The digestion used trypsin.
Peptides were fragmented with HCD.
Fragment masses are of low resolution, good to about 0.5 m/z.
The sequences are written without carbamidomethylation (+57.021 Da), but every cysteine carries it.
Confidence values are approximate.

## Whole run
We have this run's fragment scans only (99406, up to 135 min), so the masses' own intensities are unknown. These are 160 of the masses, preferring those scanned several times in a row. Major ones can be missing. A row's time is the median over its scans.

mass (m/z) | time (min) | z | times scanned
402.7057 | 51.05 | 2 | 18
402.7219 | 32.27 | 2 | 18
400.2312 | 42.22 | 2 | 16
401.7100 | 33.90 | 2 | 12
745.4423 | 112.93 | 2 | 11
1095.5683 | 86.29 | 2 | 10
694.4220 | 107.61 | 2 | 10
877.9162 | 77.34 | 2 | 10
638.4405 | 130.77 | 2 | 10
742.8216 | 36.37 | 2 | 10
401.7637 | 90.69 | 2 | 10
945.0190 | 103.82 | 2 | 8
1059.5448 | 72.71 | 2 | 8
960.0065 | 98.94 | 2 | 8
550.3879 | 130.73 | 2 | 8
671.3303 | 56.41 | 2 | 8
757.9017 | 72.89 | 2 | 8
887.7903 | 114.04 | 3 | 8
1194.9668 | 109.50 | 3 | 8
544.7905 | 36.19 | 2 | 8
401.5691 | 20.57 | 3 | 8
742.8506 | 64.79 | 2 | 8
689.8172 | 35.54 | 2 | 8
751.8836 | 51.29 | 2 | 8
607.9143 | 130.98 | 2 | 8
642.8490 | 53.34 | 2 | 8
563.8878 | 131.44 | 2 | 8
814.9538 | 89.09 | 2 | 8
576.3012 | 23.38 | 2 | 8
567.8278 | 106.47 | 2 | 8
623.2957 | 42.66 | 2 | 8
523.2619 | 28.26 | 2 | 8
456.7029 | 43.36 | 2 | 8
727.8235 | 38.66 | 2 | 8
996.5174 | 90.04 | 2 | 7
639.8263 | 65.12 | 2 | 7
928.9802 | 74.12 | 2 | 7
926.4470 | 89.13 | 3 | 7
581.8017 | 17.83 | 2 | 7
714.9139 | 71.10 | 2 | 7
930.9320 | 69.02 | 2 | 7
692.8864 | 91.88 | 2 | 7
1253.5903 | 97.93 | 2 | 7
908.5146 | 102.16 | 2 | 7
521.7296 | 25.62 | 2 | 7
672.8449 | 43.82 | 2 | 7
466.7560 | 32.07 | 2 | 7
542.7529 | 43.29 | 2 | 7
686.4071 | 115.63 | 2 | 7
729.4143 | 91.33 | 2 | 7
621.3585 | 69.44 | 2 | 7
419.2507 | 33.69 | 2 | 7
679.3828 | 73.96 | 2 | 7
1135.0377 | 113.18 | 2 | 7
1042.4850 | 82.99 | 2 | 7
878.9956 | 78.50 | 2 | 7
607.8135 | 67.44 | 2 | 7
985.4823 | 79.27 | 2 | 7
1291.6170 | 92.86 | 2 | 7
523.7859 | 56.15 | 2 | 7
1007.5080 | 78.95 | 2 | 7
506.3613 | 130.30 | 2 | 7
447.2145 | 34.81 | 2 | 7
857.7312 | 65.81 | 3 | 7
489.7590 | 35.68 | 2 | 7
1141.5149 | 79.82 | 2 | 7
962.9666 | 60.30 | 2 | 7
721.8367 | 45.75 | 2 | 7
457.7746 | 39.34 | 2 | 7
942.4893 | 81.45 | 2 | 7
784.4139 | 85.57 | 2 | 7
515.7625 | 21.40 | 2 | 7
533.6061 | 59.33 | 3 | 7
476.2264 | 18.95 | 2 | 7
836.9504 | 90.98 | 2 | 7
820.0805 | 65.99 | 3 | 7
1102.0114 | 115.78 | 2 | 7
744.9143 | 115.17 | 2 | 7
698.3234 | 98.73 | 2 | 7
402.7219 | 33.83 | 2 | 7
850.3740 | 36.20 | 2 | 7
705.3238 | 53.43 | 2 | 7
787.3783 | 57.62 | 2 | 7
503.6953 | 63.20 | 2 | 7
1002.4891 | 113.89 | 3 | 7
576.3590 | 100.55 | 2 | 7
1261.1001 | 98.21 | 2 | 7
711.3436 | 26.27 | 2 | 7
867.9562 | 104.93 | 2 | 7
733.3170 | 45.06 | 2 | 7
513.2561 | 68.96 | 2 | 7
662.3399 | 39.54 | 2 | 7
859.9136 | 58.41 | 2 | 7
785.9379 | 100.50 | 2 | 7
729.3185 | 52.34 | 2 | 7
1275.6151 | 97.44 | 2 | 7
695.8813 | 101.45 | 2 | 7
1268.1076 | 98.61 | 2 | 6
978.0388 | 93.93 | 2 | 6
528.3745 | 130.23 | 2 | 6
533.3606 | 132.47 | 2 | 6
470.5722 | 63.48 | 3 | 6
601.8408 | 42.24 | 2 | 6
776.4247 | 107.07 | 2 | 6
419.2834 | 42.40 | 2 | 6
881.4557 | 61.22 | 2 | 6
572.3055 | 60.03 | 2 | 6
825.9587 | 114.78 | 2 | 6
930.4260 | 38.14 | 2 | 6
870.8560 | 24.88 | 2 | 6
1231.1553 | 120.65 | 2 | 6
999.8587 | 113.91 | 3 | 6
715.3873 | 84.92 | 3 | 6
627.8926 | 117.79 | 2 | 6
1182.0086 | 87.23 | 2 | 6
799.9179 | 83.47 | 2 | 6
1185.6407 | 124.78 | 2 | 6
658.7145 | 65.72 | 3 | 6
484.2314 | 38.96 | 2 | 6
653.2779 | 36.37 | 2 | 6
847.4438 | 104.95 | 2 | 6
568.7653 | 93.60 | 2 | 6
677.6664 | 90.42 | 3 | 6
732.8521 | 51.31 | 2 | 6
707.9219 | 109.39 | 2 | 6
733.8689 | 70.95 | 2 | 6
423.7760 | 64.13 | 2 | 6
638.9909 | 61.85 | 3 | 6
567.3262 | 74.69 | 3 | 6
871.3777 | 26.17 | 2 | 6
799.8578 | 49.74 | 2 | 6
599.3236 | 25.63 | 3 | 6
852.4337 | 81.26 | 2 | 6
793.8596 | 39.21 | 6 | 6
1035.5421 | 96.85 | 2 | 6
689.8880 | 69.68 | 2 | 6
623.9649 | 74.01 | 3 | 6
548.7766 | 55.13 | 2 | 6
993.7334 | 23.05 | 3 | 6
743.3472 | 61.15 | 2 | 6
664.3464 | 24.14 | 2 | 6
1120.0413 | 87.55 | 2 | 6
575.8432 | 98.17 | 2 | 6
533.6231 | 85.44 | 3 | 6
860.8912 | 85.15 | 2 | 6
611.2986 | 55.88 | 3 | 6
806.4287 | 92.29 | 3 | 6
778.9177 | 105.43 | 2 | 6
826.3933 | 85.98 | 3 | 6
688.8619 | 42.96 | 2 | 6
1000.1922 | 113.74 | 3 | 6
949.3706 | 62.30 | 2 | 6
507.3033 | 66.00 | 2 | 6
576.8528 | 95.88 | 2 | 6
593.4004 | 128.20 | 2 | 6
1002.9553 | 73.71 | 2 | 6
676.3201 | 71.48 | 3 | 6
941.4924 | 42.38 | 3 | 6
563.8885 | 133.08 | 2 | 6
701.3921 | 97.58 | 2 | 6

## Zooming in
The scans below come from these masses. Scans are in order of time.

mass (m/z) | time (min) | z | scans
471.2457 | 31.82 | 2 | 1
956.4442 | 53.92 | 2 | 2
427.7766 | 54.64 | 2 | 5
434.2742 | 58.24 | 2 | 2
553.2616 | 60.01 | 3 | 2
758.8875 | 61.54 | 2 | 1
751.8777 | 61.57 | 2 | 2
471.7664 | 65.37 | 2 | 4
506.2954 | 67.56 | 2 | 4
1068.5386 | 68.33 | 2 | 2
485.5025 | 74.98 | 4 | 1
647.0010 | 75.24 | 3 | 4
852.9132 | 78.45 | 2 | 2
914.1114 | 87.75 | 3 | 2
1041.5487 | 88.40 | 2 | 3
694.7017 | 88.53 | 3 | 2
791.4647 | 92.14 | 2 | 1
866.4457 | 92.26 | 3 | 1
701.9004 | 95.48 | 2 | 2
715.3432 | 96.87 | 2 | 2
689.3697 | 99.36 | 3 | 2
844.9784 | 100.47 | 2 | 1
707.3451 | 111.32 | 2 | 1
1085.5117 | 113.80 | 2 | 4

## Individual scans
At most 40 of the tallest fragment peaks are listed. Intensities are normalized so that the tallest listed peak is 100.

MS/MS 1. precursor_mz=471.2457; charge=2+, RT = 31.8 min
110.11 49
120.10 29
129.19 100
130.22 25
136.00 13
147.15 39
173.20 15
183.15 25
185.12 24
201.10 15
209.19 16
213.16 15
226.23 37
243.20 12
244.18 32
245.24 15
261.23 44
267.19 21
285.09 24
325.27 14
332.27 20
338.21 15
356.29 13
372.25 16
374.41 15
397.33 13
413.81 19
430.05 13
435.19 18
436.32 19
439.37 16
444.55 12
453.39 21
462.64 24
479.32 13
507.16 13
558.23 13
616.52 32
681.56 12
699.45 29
Ranked matches:
#1 DPIHFANK (secure)
Ions assigned: y1 (147.15) | y2 (261.23) | y3 (332.27) | y4 (479.32) | y5 (616.52) | y7++ (413.81) | b2 (213.16) | b6 (681.56) | y1-H2O (129.19) | y2-H2O (243.20) | y2-NH3 (244.18) | a2 (185.12) | p-H2O++ (462.64) | immonium H (110.11) | immonium F (120.10)

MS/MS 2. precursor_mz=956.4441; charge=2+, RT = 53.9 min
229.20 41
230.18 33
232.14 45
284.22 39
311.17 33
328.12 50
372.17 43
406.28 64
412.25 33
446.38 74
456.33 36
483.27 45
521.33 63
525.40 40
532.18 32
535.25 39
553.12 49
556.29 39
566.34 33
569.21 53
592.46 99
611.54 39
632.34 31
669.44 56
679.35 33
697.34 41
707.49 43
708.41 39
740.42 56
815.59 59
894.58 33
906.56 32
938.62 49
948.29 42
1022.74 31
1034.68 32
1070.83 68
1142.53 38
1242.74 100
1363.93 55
Ranked matches:
#1 [Gln->pyro-Glu]-QDTDKVTATYVDADGTTK (probable)
Ions assigned: y4 (406.28) | y5 (521.33) | y6 (592.46) | y7 (707.49) | y10 (1070.83) | y12 (1242.74) | b3 (328.12) | b3-NH3 (311.17)

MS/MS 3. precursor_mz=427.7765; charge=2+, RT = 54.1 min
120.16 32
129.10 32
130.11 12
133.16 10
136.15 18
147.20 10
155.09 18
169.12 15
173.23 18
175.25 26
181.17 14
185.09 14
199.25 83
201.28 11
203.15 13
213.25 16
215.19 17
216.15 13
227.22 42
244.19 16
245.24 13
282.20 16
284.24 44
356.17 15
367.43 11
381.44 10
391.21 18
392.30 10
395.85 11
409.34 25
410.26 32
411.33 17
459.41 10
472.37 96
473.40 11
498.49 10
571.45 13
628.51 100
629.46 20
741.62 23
Ranked matches:
#1 LLGVPVTR (secure)
Ions assigned: y1 (175.25) | y4 (472.37) | y5 (571.45) | y6 (628.51) | y7 (741.62) | b2 (227.22) | b3 (284.24) | a2 (199.25) | y4 iso1 (473.40) | y6 iso1 (629.46)

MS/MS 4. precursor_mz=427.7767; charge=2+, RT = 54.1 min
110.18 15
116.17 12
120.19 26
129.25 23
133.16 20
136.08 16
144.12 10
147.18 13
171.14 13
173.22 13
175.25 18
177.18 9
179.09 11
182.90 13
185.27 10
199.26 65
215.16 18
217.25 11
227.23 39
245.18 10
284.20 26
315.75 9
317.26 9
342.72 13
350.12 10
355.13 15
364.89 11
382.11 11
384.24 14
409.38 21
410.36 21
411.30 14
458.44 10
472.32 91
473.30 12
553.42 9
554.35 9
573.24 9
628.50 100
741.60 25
Same precursor as scan 3 and at about the same time. Recurring here: scan 3's b2, b3, y1, y4, y6 and y7.
Ranked matches:
#1 LLGVPVTR (secure)
Ions assigned: y1 (175.25) | y4 (472.32) | y6 (628.50) | y7 (741.60) | b2 (227.23) | b3 (284.20) | y5-H2O (553.42) | a2 (199.26) | y4 iso1 (473.30)

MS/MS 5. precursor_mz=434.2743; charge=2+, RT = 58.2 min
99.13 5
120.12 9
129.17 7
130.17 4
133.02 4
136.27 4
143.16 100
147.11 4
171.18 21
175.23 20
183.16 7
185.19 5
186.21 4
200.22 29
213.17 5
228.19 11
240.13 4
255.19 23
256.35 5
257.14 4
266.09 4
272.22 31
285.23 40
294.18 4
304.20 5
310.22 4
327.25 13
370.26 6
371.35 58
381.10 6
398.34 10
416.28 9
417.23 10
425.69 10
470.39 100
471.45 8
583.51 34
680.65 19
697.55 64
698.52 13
Ranked matches:
#1 GINLVVPR (secure)
Ions assigned: y1 (175.23) | y2 (272.22) | y3 (371.35) | y4 (470.39) | y5 (583.51) | y6 (697.55) | b2 (171.18) | b3 (285.23) | b4 (398.34) | y2-NH3 (255.19) | a2 (143.16) | p-H2O++ (425.69) | y4 iso1 (471.45) | y6 iso1 (698.52)

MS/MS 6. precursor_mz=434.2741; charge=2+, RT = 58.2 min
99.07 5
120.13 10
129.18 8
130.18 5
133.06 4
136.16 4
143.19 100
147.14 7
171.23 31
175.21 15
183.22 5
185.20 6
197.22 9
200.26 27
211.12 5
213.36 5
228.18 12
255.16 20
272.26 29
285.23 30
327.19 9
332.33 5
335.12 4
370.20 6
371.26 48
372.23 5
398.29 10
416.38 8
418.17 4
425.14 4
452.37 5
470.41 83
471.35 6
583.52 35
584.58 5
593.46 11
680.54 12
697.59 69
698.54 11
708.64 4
The same precursor as scan 5 and at about the same time. The peaks in common include that scan's b3, b4, y1, y2, y3, y4, y5 and y6.
Ranked matches:
#1 GINLVVPR (secure)
Ions assigned: y1 (175.21) | y2 (272.26) | y3 (371.26) | y4 (470.41) | y5 (583.52) | y6 (697.59) | b2 (171.23) | b3 (285.23) | b4 (398.29) | y2-NH3 (255.16) | y4-H2O (452.37) | y6-NH3 (680.54) | a2 (143.19) | y3 iso1 (372.23) | y4 iso1 (471.35) | y5 iso1 (584.58) | y6 iso1 (698.54)

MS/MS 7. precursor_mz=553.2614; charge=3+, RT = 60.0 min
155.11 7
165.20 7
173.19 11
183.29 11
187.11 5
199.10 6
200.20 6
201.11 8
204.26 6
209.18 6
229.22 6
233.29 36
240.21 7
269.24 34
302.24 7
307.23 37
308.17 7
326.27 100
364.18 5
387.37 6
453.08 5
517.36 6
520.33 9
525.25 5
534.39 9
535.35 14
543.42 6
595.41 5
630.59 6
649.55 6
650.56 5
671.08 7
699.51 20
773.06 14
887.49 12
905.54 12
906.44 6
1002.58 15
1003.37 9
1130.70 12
Ranked matches:
#1 IFGPIKDYECACGK (secure)
Ions assigned: y2 (204.26) | y3 (364.18) | y5 (595.41) | y7 (887.49) | y8 (1002.58) | y9 (1130.70) | y11++ (671.08) | y12++ (699.51) | y13++ (773.06) | a2 (233.29) | a4 (387.37)

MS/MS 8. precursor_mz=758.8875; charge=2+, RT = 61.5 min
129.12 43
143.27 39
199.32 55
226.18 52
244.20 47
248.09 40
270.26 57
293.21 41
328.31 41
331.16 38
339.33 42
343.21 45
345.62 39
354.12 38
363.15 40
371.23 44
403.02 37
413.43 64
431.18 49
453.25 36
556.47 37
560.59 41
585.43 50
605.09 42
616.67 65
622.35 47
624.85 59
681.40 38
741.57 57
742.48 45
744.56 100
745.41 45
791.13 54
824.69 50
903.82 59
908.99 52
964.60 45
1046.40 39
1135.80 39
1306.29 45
Ranked matches:
#1 VAVLDCDPQASLTK (uncertain)
Ions assigned: y2 (248.09) | y7 (744.56) | b3 (270.26) | y1-H2O (129.12) | a2 (143.27) | y7 iso1 (745.41)

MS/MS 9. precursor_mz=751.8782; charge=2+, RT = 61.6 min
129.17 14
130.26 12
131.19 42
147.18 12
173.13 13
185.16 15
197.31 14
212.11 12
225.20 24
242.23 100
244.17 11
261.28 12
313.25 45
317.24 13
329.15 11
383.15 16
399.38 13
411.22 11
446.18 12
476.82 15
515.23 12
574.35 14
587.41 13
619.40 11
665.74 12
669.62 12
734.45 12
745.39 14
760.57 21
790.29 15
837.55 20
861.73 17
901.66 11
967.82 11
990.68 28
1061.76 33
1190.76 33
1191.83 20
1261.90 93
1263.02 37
Ranked matches:
#1 LQAEAETWQEAVK (secure)
Ions assigned: y1 (147.18) | y3 (317.24) | y4 (446.18) | y5 (574.35) | y6 (760.57) | y7 (861.73) | y8 (990.68) | y9 (1061.76) | y10 (1190.76) | y11 (1261.90) | b2 (242.23) | b3 (313.25) | y1-H2O (129.17) | b2-NH3 (225.20) | y10 iso1 (1191.83) | y11 iso1 (1263.02)

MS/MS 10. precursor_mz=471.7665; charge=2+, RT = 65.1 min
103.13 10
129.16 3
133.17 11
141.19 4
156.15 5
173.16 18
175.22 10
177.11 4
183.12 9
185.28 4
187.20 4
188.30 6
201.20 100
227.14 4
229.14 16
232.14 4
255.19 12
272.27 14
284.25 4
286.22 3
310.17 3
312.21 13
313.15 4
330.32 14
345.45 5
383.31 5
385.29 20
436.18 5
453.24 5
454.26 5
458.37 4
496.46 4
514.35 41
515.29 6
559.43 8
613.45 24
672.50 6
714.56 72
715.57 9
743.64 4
Ranked matches:
#1 DITVELPR (secure)
Ions assigned: y1 (175.22) | y2 (272.27) | y3 (385.29) | y4 (514.35) | y5 (613.45) | y6 (714.56) | b2 (229.14) | b3 (330.32) | y2-NH3 (255.19) | y4-H2O (496.46) | b3-H2O (312.21) | a2 (201.20) | y4 iso1 (515.29) | y6 iso1 (715.57)

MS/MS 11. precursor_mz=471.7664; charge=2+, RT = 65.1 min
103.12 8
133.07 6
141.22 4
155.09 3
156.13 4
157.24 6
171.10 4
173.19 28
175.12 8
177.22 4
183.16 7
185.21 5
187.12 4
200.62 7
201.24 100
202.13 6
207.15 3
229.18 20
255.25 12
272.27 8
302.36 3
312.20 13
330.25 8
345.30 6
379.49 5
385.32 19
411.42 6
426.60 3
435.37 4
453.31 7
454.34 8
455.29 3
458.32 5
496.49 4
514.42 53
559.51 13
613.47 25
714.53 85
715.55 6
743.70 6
Same precursor as scan 10 and at about the same time. Shared peaks include scan 10's b2, b3, y1, y2, y3, y4, y5 and y6.
Ranked matches:
#1 DITVELPR (secure)
Ions assigned: y1 (175.12) | y2 (272.27) | y3 (385.32) | y4 (514.42) | y5 (613.47) | y6 (714.53) | b2 (229.18) | b3 (330.25) | y1-H2O (157.24) | y2-NH3 (255.25) | b3-H2O (312.20) | b4-H2O (411.42) | a2 (201.24) | a3 (302.36) | y6 iso1 (715.55)

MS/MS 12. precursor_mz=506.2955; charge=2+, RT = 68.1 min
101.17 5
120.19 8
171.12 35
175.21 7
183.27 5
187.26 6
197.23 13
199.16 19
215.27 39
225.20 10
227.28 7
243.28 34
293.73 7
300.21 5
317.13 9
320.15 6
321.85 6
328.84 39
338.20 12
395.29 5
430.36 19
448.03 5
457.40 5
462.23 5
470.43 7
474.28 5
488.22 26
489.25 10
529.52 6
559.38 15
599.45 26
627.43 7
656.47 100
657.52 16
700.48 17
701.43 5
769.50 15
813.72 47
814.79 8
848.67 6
Ranked matches:
#1 ELLPELAAR (secure)
Ions assigned: y1 (175.21) | y3 (317.13) | y4 (430.36) | y5 (559.38) | y6 (656.47) | y6++ (328.84) | y7 (769.50) | b2 (243.28) | y3-NH3 (300.21) | b2-H2O (225.20) | b3-H2O (338.20) | a2 (215.27) | y6 iso1 (657.52)

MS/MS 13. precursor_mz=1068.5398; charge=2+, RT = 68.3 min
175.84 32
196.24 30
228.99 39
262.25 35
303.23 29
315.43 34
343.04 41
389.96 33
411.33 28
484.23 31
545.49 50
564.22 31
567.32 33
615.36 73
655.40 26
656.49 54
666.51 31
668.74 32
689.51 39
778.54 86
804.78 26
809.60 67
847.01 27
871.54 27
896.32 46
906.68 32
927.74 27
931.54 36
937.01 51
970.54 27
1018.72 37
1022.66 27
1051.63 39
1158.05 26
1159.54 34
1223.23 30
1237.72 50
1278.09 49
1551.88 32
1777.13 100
Ranked matches:
#1 YPVPGAAAATAVPAASYGTTGSR (probable)
Ions assigned: y2 (262.25) | y13 (1237.72) | y17 (1551.88) | y20 (1777.13) | b7 (656.49) | b6-H2O (567.32) | b12-H2O (1051.63) | a10 (871.54) | y10 or b11 (970.54)

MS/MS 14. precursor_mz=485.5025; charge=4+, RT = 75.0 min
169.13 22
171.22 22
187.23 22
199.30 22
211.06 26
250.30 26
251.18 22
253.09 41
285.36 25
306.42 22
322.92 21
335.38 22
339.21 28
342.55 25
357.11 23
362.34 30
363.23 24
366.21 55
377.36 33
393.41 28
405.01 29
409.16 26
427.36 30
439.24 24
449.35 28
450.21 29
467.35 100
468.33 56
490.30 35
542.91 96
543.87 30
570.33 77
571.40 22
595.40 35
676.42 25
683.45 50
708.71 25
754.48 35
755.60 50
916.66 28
Ranked matches:
#1 M[Oxidation]GHIDLATPAAHIWYVK (secure)
Ions assigned: y4 (595.40) | y7 (916.66) | y9++ (542.91) | y9+++ (362.34) | b5 (570.33) | b6 (683.45) | b6++ (342.55) | b7 (754.48) | b2-H2O (187.23) | b5 iso1 (571.40)

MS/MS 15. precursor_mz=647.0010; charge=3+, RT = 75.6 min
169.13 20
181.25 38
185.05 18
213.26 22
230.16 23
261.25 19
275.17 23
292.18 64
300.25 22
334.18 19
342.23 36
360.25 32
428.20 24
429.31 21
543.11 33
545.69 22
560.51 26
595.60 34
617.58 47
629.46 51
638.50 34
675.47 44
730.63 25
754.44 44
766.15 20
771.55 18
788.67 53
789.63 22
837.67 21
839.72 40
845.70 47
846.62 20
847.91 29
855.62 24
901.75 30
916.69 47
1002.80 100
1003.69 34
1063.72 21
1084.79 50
The same neutral mass as scan 14, in a different charge state. The peaks in common include that scan's b7, y4, y7 and y9++.
Ranked matches:
#1 M[Oxidation]GHIDLATPAAHIWYVK (probable)
Ions assigned: y4 (595.60) | y6 (845.70) | y7 (916.69) | y9 (1084.79) | y9++ (543.11) | b3 (342.23) | b7 (754.44) | b8 (855.62) | b8++ (428.20) | b14++ (766.15) | y6 iso1 (846.62)

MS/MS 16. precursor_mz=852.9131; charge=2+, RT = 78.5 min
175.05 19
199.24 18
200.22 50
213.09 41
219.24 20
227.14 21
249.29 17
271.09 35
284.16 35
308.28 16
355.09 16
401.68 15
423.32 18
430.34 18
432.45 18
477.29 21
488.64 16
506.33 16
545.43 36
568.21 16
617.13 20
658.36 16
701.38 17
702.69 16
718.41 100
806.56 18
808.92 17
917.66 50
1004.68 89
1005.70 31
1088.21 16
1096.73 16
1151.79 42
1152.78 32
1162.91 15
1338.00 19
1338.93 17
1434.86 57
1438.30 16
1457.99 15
Ranked matches:
#1 AQAPDAFSGSDLDAALR (secure)
Ions assigned: y1 (175.05) | y4 (430.34) | y5 (545.43) | y6 (658.36) | y9 (917.66) | y10 (1004.68) | y11 (1151.79) | y13 (1338.00) | y14 (1434.86) | b2 (200.22) | b3 (271.09) | b7 (701.38) | y10 iso1 (1005.70) | y11 iso1 (1152.78) | y13 iso1 (1338.93)

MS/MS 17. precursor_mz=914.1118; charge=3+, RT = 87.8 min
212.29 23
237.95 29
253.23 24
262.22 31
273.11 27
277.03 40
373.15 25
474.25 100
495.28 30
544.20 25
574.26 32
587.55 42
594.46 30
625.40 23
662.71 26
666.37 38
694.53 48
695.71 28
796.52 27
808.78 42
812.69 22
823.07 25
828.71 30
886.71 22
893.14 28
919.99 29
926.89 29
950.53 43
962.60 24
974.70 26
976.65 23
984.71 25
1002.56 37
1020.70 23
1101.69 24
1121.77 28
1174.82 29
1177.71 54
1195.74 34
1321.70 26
Ranked matches:
#1 IGWHSLPGATVDNAGSVQFESLPDDK (probable)
Ions assigned: y2 (262.22) | y4 (474.25) | y4++ (237.95) | y5 (587.55) | y8 (950.53) | y10 (1177.71) | y12 (1321.70) | b6 (694.53) | b10 (1020.70) | b10-H2O (1002.56) | b11-H2O (1101.69) | b17-H2O++ (823.07) | b6 iso1 (695.71)

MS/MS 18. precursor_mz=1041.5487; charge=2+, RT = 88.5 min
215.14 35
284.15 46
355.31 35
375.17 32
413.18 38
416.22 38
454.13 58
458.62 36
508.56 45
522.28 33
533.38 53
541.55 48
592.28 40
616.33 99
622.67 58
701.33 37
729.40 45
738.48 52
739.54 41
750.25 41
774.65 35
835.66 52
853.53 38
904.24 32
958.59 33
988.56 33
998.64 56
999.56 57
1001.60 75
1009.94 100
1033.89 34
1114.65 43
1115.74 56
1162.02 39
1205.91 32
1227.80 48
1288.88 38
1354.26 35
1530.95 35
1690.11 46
Ranked matches:
#1 LAEGGNTLVIIEHNLDVM[Oxidation]K (probable)
Ions assigned: y4 (508.56) | y8 (1001.60) | y9 (1114.65) | y10 (1227.80) | b16 (1690.11) | b8-H2O (738.48)

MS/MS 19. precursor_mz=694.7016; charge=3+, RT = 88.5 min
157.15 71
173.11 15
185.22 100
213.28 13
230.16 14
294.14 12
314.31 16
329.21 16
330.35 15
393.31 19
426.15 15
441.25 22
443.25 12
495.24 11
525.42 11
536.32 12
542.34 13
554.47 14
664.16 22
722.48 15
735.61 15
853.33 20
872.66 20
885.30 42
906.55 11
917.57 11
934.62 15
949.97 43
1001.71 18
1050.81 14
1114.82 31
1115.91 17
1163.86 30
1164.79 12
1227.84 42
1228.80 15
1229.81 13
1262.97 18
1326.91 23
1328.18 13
The same neutral mass as scan 18, in a different charge state and at about the same time. Recurring here: scan 18's y8, y9 and y10.
Ranked matches:
#1 LAEGGNTLVIIEHNLDVM[Oxidation]K (secure)
Ions assigned: y2 (294.14) | y3 (393.31) | y6 (735.61) | y7 (872.66) | y8 (1001.71) | y9 (1114.82) | y10 (1227.84) | y11 (1326.91) | y11++ (664.16) | y11+++ (443.25) | y16++ (885.30) | y17++ (949.97) | b2 (185.22) | b3 (314.31) | b6 (542.34) | b6-NH3 (525.42) | b14-H2O++ (722.48) | a2 (157.15) | y9 iso1 (1115.91) | y10 iso1 (1228.80)

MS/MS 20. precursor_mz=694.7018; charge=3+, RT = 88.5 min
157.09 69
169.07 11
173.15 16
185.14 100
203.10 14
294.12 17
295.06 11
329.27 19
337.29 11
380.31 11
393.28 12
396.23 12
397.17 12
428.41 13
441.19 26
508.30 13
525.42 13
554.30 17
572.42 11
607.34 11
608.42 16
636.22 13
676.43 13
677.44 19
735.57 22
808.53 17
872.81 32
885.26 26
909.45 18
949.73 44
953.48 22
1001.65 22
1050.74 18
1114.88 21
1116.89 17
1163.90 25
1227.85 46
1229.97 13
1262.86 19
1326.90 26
The same precursor as scan 19 and at about the same time. The peaks in common include scan 19's y6, y7, y8, y9, y10, y11, y16++ and y17++.
Ranked matches:
#1 LAEGGNTLVIIEHNLDVM[Oxidation]K (secure)
Ions assigned: y2 (294.12) | y3 (393.28) | y4 (508.30) | y6 (735.57) | y7 (872.81) | y8 (1001.65) | y9 (1114.88) | y10 (1227.85) | y11 (1326.90) | y16++ (885.26) | y17++ (949.73) | b2 (185.14) | b6-NH3 (525.42) | a2 (157.09) | b5 or b9++ (428.41)

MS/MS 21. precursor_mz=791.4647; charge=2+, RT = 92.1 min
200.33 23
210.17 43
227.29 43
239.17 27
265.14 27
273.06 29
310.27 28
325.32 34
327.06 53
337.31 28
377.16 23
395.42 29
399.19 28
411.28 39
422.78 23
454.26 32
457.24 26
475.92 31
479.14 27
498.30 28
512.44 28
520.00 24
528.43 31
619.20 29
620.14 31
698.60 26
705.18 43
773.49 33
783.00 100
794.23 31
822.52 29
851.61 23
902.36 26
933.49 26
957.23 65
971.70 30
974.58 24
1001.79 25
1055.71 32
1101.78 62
Ranked matches: no confident match

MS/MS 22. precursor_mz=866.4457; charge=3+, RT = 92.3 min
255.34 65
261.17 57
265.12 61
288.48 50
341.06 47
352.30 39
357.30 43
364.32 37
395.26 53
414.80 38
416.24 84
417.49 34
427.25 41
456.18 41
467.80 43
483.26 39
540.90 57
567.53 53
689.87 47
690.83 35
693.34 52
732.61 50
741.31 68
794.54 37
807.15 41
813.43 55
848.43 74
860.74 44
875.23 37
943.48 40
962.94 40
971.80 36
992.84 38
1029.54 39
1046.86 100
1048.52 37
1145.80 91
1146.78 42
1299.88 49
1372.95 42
Ranked matches: no confident match

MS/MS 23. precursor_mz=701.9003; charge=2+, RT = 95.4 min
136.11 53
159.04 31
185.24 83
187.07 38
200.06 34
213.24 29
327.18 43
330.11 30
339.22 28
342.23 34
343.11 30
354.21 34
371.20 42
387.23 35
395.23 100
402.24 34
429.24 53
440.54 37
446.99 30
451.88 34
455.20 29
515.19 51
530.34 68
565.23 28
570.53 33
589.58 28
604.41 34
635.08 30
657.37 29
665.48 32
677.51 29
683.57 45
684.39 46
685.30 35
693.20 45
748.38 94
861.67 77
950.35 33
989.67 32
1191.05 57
Ranked matches:
#1 IVTDLLALPEYR (probable)
Ions assigned: y5 (677.51) | y6 (748.38) | y7 (861.67) | b2 (213.24) | b4 (429.24) | a2 (185.24) | p-H2O++ (693.20) | immonium Y (136.11)

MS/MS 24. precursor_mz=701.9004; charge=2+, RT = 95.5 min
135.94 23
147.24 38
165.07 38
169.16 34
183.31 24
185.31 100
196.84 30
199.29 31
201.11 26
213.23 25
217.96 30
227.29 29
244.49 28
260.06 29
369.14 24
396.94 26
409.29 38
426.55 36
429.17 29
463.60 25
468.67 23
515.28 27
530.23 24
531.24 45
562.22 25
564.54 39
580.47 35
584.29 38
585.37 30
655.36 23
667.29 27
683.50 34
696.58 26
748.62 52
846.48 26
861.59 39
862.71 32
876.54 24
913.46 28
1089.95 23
Same precursor as scan 23 and at about the same time. Recurring here: that scan's b2, b4, y6 and y7.
Ranked matches:
#1 IVTDLLALPEYR (secure)
Ions assigned: y4 (564.54) | y6 (748.62) | y7 (861.59) | y9 (1089.95) | b2 (213.23) | b4 (429.17) | b6 (655.36) | a2 (185.31)

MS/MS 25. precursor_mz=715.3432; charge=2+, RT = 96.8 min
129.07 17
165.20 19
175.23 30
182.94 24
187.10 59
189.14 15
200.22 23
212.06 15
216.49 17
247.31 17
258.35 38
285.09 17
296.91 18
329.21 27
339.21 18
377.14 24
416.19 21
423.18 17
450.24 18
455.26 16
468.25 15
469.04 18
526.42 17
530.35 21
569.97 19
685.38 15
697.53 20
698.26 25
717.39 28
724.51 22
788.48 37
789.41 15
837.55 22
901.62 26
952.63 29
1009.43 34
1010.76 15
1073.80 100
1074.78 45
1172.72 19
Ranked matches:
#1 EGAVGDIATM[Oxidation]FFR (secure)
Ions assigned: y1 (175.23) | y5 (717.39) | y6 (788.48) | y7 (901.62) | y9 (1073.80) | y10 (1172.72) | b2 (187.10) | b3 (258.35) | b4-H2O (339.21) | a4 (329.21) | y6 iso1 (789.41) | y9 iso1 (1074.78)

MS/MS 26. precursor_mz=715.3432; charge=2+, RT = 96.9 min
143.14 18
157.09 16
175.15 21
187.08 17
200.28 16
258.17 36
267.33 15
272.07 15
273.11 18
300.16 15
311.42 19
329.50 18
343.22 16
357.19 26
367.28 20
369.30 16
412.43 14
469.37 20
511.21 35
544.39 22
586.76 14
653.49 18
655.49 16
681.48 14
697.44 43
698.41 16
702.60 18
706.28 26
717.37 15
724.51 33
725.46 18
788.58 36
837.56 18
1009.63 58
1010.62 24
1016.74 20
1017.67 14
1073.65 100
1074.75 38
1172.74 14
The same precursor as scan 25 and at about the same time. Shared peaks include scan 25's b2, b3, y1, y5, y6, y9 and y10.
Ranked matches:
#1 EGAVGDIATM[Oxidation]FFR (secure)
Ions assigned: y1 (175.15) | y3 (469.37) | y5 (717.37) | y6 (788.58) | y8 (1016.74) | y9 (1073.65) | y10 (1172.74) | b2 (187.08) | b3 (258.17) | b4 (357.19) | y1-H2O (157.09) | b6-H2O (511.21) | p-H2O++ (706.28) | y8 iso1 (1017.67) | y9 iso1 (1074.75)

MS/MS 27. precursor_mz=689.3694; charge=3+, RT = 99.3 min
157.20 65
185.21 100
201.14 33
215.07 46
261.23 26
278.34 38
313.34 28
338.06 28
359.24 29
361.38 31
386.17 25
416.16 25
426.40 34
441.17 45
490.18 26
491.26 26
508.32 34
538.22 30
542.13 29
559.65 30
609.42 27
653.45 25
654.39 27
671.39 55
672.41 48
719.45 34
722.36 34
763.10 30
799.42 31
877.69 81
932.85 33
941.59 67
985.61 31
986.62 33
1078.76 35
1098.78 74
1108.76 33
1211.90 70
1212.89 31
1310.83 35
Against scan 18, this peptide measures about 16.00 Da lighter. Moved by the same mass: that scan's y8 to 985.61, y9 to 1098.78, y10 to 1211.90.
Ranked matches:
#1 LAEGGNTLVIIEHNLDVMK (probable)
Ions assigned: y2 (278.34) | y6 (719.45) | y8 (985.61) | y9 (1098.78) | y10 (1211.90) | y11 (1310.83) | y13++ (763.10) | y17++ (941.59) | b2 (185.21) | y2-NH3 (261.23) | y3-H2O (359.24) | a2 (157.20) | y10 iso1 (1212.89)

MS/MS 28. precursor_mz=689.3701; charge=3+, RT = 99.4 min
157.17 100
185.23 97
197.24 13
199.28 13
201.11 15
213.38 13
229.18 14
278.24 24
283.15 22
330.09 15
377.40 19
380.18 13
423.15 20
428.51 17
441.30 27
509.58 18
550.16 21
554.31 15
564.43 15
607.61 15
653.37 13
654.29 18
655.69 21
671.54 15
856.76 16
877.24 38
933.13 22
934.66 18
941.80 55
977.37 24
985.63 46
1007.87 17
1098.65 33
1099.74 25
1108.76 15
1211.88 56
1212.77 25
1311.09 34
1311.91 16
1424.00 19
Same precursor as scan 27 and at about the same time. Shared peaks include scan 27's b2, y2, y8, y9, y10, y11 and y17++.
Ranked matches:
#1 LAEGGNTLVIIEHNLDVMK (secure)
Ions assigned: y2 (278.24) | y3 (377.40) | y7 (856.76) | y8 (985.63) | y9 (1098.65) | y9++ (550.16) | y10 (1211.88) | y11 (1311.09) | y12 (1424.00) | y16++ (877.24) | y17++ (941.80) | y18++ (977.37) | b2 (185.23) | a2 (157.17) | b9++ or b5 (428.51) | y9 iso1 (1099.74) | y10 iso1 (1212.77) | y11 iso1 (1311.91)

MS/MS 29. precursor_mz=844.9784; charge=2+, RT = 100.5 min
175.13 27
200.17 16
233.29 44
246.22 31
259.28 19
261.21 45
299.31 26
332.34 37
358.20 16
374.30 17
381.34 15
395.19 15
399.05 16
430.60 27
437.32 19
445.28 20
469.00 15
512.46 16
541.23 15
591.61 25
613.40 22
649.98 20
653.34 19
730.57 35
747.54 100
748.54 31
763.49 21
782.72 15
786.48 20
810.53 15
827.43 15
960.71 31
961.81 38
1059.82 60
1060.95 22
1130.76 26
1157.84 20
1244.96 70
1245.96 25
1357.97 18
Ranked matches:
#1 FLALNAVNVPYLQAR (secure)
Ions assigned: y1 (175.13) | y2 (246.22) | y3 (374.30) | y6 (747.54) | y8 (960.71) | y9 (1059.82) | y10 (1130.76) | y11 (1244.96) | y12 (1357.97) | b2 (261.21) | b3 (332.34) | b4 (445.28) | y6-NH3 (730.57) | b5-H2O (541.23) | b6-NH3 (613.40) | a2 (233.29) | y6 iso1 (748.54) | y9 iso1 (1060.95) | y11 iso1 (1245.96)

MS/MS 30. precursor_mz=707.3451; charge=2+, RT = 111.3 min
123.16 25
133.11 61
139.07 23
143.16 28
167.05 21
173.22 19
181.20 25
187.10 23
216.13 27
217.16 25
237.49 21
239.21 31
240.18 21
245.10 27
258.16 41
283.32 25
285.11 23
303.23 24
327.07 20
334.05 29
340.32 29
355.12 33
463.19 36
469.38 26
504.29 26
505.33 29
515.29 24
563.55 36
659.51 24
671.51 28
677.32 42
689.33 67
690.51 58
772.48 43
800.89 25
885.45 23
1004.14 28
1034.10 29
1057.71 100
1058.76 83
Compared with scan 25, this peptide measures about 16.00 Da lighter. Shared peaks include that scan's b2 and b3. Moved by the same mass: scan 25's y6 to 772.48, y7 to 885.45, y9 to 1057.71.
Ranked matches:
#1 EGAVGDIATMFFR (secure)
Ions assigned: y3 (469.38) | y6 (772.48) | y7 (885.45) | y9 (1057.71) | b2 (187.10) | b3 (258.16) | y9 iso1 (1058.76)

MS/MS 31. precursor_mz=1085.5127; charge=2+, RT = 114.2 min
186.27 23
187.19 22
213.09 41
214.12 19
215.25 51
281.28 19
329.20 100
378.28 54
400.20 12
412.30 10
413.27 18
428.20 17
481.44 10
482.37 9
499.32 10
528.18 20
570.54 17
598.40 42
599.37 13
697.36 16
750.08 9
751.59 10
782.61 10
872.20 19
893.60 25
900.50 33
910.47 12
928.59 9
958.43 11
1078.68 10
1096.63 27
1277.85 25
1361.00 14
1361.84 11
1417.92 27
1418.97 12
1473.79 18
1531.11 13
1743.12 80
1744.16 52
Ranked matches:
#1 VGEGGVVVPVPSLDDADGEPDF (probable)
Ions assigned: y2 (281.28) | y3 (378.28) | y14 (1473.79) | b5 (400.20) | b6 (499.32) | b7 (598.40) | b8 (697.36) | b10 (893.60) | b6-H2O (481.44) | a7 (570.54) | y12 or a14 (1277.85) | b7 iso1 (599.37)

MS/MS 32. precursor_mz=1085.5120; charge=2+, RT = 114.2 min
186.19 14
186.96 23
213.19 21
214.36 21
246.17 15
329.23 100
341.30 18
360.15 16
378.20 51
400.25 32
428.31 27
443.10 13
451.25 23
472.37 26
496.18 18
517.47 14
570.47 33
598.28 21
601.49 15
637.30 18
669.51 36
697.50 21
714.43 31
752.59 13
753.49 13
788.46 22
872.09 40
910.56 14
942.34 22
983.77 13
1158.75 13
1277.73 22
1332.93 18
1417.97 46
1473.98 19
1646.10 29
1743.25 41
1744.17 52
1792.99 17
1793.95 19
The same precursor as scan 31 and at about the same time. Recurring here: scan 31's b5, b7, b8 and y3.
Ranked matches:
#1 VGEGGVVVPVPSLDDADGEPDF (uncertain)
Ions assigned: y3 (378.20) | y12 (1277.73) | b5 (400.25) | b7 (598.28) | b8 (697.50) | b19 (1792.99) | y3-H2O (360.15) | a7 (570.47) | a8 (669.51) | b16-H2O or y14 (1473.98) | b19 iso1 (1793.95)

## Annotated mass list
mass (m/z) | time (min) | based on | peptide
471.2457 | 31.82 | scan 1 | DPIHFANK
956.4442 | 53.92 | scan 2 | [Gln->pyro-Glu]-QDTDKVTATYVDADGTTK
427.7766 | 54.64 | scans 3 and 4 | LLGVPVTR
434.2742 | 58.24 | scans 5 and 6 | GINLVVPR
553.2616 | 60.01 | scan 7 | IFGPIKDYECACGK
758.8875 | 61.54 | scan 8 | VAVLDCDPQASLTK (uncertain)
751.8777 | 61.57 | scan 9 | LQAEAETWQEAVK
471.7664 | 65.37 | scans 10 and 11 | DITVELPR
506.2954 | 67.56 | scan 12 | ELLPELAAR
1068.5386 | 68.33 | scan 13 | YPVPGAAAATAVPAASYGTTGSR
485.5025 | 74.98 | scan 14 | M[Oxidation]GHIDLATPAAHIWYVK
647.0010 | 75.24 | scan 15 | M[Oxidation]GHIDLATPAAHIWYVK
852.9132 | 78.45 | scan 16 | AQAPDAFSGSDLDAALR
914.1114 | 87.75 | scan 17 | IGWHSLPGATVDNAGSVQFESLPDDK
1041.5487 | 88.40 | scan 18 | LAEGGNTLVIIEHNLDVM[Oxidation]K
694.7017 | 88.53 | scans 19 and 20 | LAEGGNTLVIIEHNLDVM[Oxidation]K
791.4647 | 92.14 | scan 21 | unknown
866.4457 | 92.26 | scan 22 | unknown
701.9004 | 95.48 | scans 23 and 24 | IVTDLLALPEYR
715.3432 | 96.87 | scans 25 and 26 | EGAVGDIATM[Oxidation]FFR
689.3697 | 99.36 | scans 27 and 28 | LAEGGNTLVIIEHNLDVMK
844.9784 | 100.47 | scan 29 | FLALNAVNVPYLQAR
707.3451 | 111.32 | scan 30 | EGAVGDIATMFFR
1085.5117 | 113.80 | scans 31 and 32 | VGEGGVVVPVPSLDDADGEPDF